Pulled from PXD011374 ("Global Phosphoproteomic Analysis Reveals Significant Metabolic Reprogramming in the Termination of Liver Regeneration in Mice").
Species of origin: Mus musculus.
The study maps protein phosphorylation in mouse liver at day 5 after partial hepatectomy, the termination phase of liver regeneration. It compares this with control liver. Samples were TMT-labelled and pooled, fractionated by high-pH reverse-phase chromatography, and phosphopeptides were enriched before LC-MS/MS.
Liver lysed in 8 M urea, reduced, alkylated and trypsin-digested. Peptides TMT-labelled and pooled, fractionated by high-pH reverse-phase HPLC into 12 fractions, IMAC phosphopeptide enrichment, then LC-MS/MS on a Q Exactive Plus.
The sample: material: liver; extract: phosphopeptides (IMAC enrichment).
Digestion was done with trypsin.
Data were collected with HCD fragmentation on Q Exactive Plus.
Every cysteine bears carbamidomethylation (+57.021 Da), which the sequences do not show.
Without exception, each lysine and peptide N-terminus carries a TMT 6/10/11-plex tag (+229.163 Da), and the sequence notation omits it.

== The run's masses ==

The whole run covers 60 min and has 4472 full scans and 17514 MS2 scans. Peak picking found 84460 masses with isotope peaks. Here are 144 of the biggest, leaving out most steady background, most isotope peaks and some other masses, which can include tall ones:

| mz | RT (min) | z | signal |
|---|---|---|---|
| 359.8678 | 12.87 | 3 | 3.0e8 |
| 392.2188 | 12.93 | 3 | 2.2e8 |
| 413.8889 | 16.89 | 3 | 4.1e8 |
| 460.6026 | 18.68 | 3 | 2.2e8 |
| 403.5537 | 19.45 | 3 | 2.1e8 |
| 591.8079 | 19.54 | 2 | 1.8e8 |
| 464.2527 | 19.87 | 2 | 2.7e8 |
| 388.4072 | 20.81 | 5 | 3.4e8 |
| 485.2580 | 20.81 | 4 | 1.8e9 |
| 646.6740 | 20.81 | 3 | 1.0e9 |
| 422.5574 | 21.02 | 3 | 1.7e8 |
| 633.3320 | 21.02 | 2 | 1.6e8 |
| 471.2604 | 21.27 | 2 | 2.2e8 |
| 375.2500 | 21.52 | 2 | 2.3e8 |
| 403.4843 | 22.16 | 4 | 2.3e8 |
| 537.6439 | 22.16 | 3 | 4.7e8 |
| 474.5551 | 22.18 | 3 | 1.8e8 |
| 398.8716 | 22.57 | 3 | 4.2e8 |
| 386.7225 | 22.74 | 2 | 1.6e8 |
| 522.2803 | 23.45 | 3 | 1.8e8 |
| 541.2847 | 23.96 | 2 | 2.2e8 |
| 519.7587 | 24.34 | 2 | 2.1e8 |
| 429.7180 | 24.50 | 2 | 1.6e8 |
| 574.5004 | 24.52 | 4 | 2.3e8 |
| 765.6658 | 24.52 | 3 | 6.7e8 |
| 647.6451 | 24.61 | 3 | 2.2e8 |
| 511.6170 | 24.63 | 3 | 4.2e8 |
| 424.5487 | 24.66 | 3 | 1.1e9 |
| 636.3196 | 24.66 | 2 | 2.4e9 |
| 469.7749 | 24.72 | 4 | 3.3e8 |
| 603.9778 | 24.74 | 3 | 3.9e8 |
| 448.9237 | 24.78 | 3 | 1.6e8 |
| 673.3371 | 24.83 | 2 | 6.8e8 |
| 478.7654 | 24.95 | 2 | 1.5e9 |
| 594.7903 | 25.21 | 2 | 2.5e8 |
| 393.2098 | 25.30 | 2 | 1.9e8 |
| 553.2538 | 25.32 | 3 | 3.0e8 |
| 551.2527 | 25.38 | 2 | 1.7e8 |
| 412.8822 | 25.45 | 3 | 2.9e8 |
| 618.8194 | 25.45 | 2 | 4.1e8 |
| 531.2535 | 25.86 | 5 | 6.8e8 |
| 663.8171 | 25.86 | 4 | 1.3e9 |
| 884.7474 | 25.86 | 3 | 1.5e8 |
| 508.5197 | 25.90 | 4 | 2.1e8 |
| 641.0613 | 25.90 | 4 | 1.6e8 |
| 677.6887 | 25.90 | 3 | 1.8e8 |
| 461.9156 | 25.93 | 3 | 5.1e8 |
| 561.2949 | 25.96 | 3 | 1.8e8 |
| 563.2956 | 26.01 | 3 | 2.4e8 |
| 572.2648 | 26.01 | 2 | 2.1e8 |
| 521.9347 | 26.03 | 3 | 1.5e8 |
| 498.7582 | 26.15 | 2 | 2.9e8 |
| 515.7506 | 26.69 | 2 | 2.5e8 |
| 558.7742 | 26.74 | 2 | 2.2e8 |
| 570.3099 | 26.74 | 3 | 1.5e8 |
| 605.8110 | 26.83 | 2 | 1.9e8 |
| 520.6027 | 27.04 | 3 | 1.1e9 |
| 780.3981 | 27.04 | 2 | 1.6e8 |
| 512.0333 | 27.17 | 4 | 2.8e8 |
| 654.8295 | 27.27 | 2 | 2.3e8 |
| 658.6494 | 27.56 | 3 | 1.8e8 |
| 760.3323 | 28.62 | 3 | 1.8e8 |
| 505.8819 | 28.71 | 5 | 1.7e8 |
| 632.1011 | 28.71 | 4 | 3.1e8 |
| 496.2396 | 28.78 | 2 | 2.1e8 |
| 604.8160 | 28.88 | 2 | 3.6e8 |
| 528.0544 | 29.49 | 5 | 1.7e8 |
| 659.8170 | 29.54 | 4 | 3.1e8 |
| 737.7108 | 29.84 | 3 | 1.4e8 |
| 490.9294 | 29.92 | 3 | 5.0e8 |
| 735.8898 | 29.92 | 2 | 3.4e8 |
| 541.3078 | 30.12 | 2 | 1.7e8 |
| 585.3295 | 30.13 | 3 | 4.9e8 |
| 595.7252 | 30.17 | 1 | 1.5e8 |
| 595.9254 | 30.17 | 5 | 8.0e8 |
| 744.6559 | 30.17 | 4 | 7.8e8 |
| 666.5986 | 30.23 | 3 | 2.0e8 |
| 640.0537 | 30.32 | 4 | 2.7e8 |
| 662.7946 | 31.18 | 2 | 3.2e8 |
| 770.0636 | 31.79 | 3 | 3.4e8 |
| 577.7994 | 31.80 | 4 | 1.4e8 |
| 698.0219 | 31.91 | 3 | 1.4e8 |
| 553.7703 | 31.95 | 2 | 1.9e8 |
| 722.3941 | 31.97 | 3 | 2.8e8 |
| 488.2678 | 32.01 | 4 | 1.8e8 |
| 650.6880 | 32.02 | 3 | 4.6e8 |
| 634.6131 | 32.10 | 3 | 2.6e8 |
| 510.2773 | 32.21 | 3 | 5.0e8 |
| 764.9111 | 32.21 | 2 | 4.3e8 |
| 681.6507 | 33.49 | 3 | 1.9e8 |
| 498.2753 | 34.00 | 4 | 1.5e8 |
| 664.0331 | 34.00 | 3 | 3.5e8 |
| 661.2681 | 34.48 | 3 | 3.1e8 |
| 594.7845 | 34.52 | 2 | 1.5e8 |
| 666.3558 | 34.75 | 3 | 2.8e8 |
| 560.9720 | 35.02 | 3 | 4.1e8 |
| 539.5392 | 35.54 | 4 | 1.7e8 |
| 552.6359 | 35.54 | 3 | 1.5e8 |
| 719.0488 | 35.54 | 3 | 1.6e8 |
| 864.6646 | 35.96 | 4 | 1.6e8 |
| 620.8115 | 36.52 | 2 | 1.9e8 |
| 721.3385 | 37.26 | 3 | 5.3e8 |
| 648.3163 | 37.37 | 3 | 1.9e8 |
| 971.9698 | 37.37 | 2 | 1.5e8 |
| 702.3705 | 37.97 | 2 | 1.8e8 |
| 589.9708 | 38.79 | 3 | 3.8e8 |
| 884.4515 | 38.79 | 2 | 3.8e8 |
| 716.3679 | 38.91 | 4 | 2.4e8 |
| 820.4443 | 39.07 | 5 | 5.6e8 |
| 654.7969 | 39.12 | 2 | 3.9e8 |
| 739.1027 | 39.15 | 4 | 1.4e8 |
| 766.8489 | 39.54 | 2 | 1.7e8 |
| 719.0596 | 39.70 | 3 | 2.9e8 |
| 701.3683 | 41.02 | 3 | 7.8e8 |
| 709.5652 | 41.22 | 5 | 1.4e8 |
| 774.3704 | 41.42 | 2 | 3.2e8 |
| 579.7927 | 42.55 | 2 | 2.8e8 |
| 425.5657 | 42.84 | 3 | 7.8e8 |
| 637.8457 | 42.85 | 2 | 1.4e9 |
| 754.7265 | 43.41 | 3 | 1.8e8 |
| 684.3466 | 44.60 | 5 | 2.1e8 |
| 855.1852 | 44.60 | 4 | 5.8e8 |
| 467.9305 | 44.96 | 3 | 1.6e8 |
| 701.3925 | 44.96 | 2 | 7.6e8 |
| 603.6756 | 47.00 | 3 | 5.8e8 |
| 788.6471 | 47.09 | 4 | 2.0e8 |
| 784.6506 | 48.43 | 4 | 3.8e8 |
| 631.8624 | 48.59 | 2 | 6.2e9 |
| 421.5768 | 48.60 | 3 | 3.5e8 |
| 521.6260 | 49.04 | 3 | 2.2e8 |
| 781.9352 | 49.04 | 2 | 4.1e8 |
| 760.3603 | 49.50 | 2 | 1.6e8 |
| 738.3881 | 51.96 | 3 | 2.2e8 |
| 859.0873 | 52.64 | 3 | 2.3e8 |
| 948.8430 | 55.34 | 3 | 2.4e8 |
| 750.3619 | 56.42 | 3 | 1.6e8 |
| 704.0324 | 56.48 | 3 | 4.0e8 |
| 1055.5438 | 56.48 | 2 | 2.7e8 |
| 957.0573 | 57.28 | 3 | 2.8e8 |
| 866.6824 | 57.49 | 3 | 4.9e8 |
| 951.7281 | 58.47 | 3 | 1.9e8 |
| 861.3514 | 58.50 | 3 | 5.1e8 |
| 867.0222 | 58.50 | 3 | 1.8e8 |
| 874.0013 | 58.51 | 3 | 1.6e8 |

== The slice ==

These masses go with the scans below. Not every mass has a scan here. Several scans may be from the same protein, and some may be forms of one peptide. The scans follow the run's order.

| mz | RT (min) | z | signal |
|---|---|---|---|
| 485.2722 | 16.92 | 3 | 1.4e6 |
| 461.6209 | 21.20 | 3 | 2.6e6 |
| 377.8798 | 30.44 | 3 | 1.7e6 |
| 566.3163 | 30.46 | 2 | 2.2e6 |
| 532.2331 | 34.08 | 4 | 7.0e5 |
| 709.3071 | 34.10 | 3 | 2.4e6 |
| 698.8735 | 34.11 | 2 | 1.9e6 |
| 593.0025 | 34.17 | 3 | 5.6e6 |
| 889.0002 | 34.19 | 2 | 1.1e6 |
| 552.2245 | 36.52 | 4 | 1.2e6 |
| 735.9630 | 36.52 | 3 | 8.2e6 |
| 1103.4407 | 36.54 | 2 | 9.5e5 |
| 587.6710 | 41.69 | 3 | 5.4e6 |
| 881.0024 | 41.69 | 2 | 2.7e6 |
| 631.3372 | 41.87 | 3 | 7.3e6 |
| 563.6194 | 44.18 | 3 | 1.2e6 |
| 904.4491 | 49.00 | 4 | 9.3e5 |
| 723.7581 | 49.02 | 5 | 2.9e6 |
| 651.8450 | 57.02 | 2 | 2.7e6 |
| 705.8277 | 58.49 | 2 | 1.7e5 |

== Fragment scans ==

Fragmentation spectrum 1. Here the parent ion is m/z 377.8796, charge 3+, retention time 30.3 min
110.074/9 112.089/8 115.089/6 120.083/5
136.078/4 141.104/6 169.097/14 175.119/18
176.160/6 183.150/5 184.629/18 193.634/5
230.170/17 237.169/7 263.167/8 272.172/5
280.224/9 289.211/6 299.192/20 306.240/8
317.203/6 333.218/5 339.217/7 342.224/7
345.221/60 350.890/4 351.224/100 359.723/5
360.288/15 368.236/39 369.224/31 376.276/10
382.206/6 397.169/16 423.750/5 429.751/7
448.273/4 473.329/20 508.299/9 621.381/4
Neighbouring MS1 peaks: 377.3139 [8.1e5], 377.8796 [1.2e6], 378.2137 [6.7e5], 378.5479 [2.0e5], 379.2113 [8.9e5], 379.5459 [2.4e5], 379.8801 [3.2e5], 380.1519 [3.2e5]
What it could be:
1. S[Phospho]PLRPPR 99%
Labelled peaks:
175.12: y1
230.17: tag ion
263.17: y4(2+)
272.17: y2
333.22: b4-H3PO4(2+)
345.22: precursor-H3PO4(3+)
359.72: y6-NH3(2+)
368.24: y6(2+)
369.22: y3
382.21: b4(2+)
397.17: b1
508.30: y4-NH3
621.38: y5-NH3

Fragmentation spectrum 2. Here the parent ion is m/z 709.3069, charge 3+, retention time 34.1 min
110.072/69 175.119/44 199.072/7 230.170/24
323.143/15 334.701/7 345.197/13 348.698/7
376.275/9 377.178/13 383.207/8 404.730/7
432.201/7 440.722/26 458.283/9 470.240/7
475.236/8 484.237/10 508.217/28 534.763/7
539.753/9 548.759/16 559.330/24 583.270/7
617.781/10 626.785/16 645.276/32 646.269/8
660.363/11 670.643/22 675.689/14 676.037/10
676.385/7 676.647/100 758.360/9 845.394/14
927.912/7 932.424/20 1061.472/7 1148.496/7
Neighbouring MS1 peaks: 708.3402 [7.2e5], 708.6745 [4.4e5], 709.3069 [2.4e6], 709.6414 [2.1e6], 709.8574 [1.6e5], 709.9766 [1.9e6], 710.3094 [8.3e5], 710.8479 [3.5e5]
What it could be:
1. DLTHS[Phospho]DSESSLHMSDR 99%
Labelled peaks:
110.07: imm H
175.12: y1
230.17: tag ion
323.14: y5(2+)
345.20: b1
348.70: b4(2+)
377.18: y3
383.21: b5-H3PO4(2+)
432.20: b5(2+)
440.72: b6-H3PO4(2+)
458.28: b2
484.24: b7-H3PO4(2+)
508.22: y4
548.76: b8-H3PO4(2+)
559.33: b3
645.28: y5
676.65: precursor-H3PO4(3+)
758.36: y6
845.39: y7
932.42: y8
1061.47: y9
1148.50: y10

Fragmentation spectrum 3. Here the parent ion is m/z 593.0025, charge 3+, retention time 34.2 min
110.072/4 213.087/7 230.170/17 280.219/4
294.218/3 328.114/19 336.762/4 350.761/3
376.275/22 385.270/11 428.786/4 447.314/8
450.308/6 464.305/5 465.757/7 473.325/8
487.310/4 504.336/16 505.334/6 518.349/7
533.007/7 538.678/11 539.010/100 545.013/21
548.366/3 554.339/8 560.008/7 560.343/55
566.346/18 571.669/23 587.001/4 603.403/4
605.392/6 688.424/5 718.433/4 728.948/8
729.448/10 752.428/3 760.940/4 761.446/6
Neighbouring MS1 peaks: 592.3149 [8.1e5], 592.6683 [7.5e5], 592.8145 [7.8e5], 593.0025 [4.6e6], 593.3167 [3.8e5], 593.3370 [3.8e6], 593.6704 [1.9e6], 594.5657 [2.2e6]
What it could be:
1. KLS[Phospho]SAM[Oxidation]SAAK 90%
2. KLSS[Phospho]AM[Oxidation]SAAK 10%
The peaks do not settle the modification site.
Labelled peaks, assuming the first:
230.17: tag ion
294.22: b1(2+)
350.76: b2(2+)
376.28: y1
385.27: b3-H3PO4(2+)
428.79: b4-H3PO4(2+)
447.31: y2
464.31: b5-H3PO4(2+)
518.35: y3
560.34: precursor-H3PO4(3+)
571.67: precursor-CH4SO(3+)
587.00: precursor-H2O(3+)
605.39: y4
688.42: y5-CH4SO
752.43: y5

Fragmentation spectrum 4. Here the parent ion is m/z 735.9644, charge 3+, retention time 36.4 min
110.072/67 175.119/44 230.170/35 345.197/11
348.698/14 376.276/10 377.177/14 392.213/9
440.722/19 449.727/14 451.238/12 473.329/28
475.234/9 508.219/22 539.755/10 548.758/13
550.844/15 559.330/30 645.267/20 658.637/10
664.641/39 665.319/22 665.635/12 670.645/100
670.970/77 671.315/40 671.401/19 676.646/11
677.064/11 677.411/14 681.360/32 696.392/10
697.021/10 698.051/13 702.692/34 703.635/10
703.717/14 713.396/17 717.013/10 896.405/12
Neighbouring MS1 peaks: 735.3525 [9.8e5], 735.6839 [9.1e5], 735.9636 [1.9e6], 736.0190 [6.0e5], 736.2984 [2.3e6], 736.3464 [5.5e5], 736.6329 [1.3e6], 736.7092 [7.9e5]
What it could be:
1. DLTHSDS[Phospho]ESS[Phospho]LHMSDR 30%
2. DLTHS[Phospho]DSESS[Phospho]LHMSDR 20%
3. DLTHSDS[Phospho]ES[Phospho]SLHMSDR 20%
4. DLTHS[Phospho]DSES[Phospho]SLHMSDR 15%
The peaks do not settle the modification site.
Labelled peaks, assuming the first:
110.07: imm H
175.12: y1
230.17: tag ion
345.20: b1
348.70: b4(2+)
377.18: y3
392.21: b5(2+)
440.72: b6-H2O(2+)
449.73: b6(2+)
508.22: y4
548.76: b8-H3PO4(2+)
559.33: b3
696.39: b4
703.72: y11-NH3(2+)

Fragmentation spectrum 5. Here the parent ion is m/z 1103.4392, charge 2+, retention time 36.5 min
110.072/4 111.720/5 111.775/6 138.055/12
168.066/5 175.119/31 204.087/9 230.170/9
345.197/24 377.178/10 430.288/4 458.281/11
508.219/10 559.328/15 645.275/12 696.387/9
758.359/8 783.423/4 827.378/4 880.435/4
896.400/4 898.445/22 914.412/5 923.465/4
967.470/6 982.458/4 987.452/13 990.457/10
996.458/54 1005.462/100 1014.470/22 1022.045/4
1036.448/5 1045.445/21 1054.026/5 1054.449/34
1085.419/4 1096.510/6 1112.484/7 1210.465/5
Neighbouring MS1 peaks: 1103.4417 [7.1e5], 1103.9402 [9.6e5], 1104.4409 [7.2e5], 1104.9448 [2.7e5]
Compared with scan 2, this peptide measures about 79.96 Da heavier. Shared peaks include that scan's b1, b2, b3, y1, y3, y4, y5 and y6.
What it could be:
1. DLTHSDS[Phospho]ESS[Phospho]LHMSDR 85%
2. DLTHSDS[Phospho]ES[Phospho]SLHMSDR 10%
The peaks do not settle the modification site.
Labelled peaks, assuming the first:
110.07: imm H
175.12: y1
230.17: tag ion
345.20: b1
377.18: y3
430.29: a2
458.28: b2
508.22: y4
559.33: b3
645.28: y5
696.39: b4
758.36: y6
783.42: b5
827.38: y7-H3PO4
880.44: b6-H2O
898.45: b6
914.41: y8-H3PO4
967.47: b7-H3PO4
1054.45: precursor-H3PO4(2+)
1096.51: b8-H3PO4
1210.47: y10-H3PO4

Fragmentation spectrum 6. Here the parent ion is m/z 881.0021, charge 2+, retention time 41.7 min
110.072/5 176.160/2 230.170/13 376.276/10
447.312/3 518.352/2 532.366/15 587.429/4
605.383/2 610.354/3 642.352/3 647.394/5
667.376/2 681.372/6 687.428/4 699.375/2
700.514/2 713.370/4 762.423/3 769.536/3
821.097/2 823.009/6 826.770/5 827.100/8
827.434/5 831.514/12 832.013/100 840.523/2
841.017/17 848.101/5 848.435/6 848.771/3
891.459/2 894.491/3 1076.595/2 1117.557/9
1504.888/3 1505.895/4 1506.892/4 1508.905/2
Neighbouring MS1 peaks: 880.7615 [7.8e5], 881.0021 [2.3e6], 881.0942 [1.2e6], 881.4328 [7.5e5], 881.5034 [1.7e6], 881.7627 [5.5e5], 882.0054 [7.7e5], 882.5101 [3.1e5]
Against scan 3, the neutral mass is about 16.00 Da lighter. The peaks in common include scan 3's y1, y2, y3 and y4.
What it could be:
1. KLS[Phospho]SAMSAAK 95%
Labelled peaks:
230.17: tag ion
376.28: y1
447.31: y2
518.35: y3
587.43: b1
605.38: y4
700.51: b2
769.54: b3-H3PO4
832.01: precursor-H3PO4(2+)
894.49: y7
1076.60: y9-H3PO4

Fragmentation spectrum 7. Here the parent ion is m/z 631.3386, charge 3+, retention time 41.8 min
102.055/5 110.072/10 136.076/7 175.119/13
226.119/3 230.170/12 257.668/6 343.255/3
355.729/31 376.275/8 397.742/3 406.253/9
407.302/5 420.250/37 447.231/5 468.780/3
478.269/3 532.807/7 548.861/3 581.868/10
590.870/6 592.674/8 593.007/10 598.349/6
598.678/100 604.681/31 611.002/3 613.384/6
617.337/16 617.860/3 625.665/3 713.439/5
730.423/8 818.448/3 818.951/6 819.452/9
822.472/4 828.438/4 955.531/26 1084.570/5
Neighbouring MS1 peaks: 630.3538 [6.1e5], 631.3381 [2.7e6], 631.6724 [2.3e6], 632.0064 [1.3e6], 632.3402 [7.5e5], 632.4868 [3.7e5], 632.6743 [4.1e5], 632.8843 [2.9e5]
What it could be:
1. QRLT[Phospho]EPQLGLGSQR 99%
Labelled peaks:
102.06: imm E
175.12: y1
226.12: int(PQ)
230.17: tag ion
257.67: b2(2+)
355.73: b4-H3PO4(2+)
420.25: b5-H3PO4(2+)
447.23: y4
468.78: b6-H3PO4(2+)
478.27: y9(2+)
532.81: b7-H3PO4(2+)
598.68: precursor-H3PO4(3+)
617.34: y6
617.86: b9-H3PO4(2+)
625.67: precursor-NH3(3+)
730.42: y7
955.53: y9
1084.57: y10

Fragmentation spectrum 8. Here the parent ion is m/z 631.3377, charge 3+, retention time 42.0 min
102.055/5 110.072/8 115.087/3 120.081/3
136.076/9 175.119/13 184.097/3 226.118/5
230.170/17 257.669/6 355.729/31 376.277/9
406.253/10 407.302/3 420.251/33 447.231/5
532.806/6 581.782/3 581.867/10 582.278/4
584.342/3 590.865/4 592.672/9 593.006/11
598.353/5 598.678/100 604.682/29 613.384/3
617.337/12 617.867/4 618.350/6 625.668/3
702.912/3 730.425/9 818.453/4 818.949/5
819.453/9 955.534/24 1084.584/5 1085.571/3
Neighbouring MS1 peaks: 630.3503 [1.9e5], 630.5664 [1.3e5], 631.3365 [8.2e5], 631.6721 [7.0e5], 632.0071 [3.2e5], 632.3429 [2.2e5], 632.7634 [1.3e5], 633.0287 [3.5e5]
The same precursor as scan 7 and at about the same time. Shared peaks include that scan's b2(2+), y1, y4, y6, y7, y9 and y10.
What it could be:
1. QRLT[Phospho]EPQLGLGSQR 99%
Labelled peaks:
102.06: imm E
175.12: y1
226.12: int(PQ)
230.17: tag ion
257.67: b2(2+)
355.73: b4-H3PO4(2+)
420.25: b5-H3PO4(2+)
447.23: y4
532.81: b7-H3PO4(2+)
598.68: precursor-H3PO4(3+)
617.34: y6
625.67: precursor-NH3(3+)
702.91: b11-H3PO4(2+)
730.43: y7
955.53: y9
1084.58: y10

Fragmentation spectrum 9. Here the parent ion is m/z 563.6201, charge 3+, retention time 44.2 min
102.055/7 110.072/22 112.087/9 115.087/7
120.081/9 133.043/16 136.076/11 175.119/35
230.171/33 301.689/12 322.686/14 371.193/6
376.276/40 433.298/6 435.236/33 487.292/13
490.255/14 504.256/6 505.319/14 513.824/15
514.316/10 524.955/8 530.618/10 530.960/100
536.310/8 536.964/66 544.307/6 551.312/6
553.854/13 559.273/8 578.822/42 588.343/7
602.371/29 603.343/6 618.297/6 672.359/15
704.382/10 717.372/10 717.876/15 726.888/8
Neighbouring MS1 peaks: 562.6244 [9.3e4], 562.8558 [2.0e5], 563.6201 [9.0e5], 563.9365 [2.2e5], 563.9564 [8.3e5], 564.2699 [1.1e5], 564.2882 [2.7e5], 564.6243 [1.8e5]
What it could be:
1. MEITIRNS[Phospho]PYR 99%
Labelled peaks:
102.06: imm E
112.09: imm R-NH3
136.08: imm Y
175.12: y1
230.17: tag ion
435.24: y3
487.29: b6(2+)
490.26: b2
504.26: y4-H3PO4
530.96: precursor-H3PO4(3+)
544.31: b7(2+)
551.31: y9-H3PO4(2+)
578.82: b8-H3PO4(2+)
603.34: b3
618.30: y5-H3PO4
704.38: b4

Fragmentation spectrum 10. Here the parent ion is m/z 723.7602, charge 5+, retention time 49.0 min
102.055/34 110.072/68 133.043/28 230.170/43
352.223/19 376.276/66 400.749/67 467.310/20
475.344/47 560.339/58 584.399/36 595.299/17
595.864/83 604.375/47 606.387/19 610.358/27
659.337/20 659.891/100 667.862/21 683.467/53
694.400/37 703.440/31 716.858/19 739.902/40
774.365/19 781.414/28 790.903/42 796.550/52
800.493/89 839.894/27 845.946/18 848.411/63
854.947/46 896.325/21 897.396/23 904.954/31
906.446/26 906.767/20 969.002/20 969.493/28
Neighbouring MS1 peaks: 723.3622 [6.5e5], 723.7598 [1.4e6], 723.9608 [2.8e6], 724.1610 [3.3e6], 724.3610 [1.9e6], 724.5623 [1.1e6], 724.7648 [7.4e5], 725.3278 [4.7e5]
What it could be:
1. LGLAVIHGEAQCTELDMDDGRHS[Phospho]PPMVK 99%
Labelled peaks:
102.06: imm E
110.07: imm H
133.04: imm C(cam)
230.17: tag ion
352.22: y4(2+)
376.28: y1
400.75: y5(2+)
467.31: b7(2+)
475.34: y2
560.34: b9(2+)
584.40: b4
595.86: b10(2+)
606.39: y3
610.36: y9-H3PO4(2+)
659.34: y9(2+)
659.89: b11(2+)
667.86: y10-H3PO4(2+)
683.47: b5
703.44: y4
716.86: y10(2+)
739.90: b12(2+)
774.37: y11(2+)
781.41: b13-H2O(2+)
790.90: y12-H3PO4(2+)
796.55: b6
800.49: y5
839.89: y12(2+)
845.95: b14-H2O(2+)
848.41: y13-H3PO4(2+)
854.95: b14(2+)
897.40: y13(2+)
904.95: y14-H3PO4(2+)
969.00: b16(2+)

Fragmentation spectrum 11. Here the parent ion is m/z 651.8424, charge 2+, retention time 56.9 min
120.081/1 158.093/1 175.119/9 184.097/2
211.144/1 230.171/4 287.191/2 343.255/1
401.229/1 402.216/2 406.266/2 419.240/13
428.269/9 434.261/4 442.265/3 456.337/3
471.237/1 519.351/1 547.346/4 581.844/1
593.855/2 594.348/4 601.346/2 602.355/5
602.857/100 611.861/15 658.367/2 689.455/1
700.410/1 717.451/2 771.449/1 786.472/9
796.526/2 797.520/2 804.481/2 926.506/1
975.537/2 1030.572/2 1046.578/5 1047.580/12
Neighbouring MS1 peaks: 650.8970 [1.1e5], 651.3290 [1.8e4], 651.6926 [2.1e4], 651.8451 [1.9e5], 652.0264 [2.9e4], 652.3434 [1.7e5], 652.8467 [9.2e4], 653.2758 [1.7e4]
What it could be:
1. GFLGLS[Phospho]PFR 99%
Labelled peaks:
120.08: imm F
158.09: y1-NH3
175.12: y1
230.17: tag ion
287.19: b1
401.23: y3-H2O
402.22: y3-NH3
406.27: a2
419.24: y3
434.26: b2
519.35: a3
547.35: b3
601.35: y5-H3PO4
602.86: precursor-H3PO4(2+)
658.37: y6-H3PO4
689.46: a5
717.45: b5
771.45: y7-H3PO4
786.47: b6-H3PO4

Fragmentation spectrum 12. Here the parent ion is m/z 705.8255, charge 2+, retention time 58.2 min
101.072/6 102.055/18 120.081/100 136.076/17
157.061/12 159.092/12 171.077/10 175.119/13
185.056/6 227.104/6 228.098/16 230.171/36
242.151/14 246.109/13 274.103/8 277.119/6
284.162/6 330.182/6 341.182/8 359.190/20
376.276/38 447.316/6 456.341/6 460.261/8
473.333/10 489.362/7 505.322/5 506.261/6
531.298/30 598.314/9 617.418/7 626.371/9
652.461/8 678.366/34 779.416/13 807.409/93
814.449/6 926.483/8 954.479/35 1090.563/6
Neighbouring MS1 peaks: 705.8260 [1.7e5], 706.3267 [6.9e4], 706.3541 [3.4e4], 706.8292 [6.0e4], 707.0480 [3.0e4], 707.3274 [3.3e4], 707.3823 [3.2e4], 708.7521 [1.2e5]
What it could be:
1. ETAFEFLS[Phospho]SA 70%
2. ETAFEFLSS[Phospho]A 30%
The peaks do not settle the modification site.
Labelled peaks, assuming the first:
102.06: imm E
120.08: imm F
230.17: tag ion
246.11: y3-H3PO4
277.12: int(FE)
359.19: y4-H3PO4
460.26: b2
506.26: y5-H3PO4
531.30: b3
678.37: b4
779.42: a5
807.41: b5
926.48: a6
954.48: b6

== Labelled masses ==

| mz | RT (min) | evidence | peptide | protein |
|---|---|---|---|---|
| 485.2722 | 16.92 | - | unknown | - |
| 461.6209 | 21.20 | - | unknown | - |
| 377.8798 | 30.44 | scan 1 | S[Phospho]PLRPPR | Cdk11b |
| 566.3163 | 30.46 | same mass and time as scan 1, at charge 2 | S[Phospho]PLRPPR | Cdk11b |
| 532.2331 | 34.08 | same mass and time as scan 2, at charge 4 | DLTHS[Phospho]DSESSLHMSDR | Stim1 |
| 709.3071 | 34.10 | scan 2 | DLTHS[Phospho]DSESSLHMSDR | Stim1 |
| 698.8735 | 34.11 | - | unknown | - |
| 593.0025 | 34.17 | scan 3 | KLS[Phospho]SAM[Oxidation]SAAK (site uncertain) | Mdh1 |
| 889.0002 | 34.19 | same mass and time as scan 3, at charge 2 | KLS[Phospho]SAM[Oxidation]SAAK (site uncertain) | Mdh1 |
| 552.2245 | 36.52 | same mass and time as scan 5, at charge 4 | DLTHSDS[Phospho]ESS[Phospho]LHMSDR (site uncertain) | Stim1 |
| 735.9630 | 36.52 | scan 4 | DLTHSDS[Phospho]ESS[Phospho]LHMSDR (site uncertain) | Stim1 |
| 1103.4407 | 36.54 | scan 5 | DLTHSDS[Phospho]ESS[Phospho]LHMSDR (site uncertain) | Stim1 |
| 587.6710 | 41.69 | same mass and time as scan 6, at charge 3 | KLS[Phospho]SAMSAAK | Mdh1 |
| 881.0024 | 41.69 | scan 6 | KLS[Phospho]SAMSAAK | Mdh1 |
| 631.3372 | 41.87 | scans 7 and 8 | QRLT[Phospho]EPQLGLGSQR | Stim1 |
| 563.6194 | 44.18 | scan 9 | MEITIRNS[Phospho]PYR | Cdk11b |
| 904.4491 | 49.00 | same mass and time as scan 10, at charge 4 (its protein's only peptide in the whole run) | LGLAVIHGEAQCTELDMDDGRHS[Phospho]PPMVK | Prpsap1 (rests on one peptide) |
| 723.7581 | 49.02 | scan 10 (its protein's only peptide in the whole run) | LGLAVIHGEAQCTELDMDDGRHS[Phospho]PPMVK | Prpsap1 (rests on one peptide) |
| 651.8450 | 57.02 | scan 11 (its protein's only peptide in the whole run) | GFLGLS[Phospho]PFR | Haus6 (rests on one peptide) |
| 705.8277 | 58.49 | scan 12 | ETAFEFLS[Phospho]SA (site uncertain) | Mdh1 |

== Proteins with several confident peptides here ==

- Scans 1 and 9: 2 peptides of Cyclin-dependent kinase 11B (Cdk11b, P24788). These scans cover residues 58-68 and 234-240 of its 784 residues.
- Scans 2, 4, 5, 7 and 8: 2 peptides of Stromal interaction molecule 1 (Stim1, P70302). These scans cover residues 501-530 of its 685 residues.
- Scans 3, 6 and 12: 2 peptides of Malate dehydrogenase, cytoplasmic (Mdh1, P14152). These scans cover residues 239-248 and 325-334 of its 334 residues.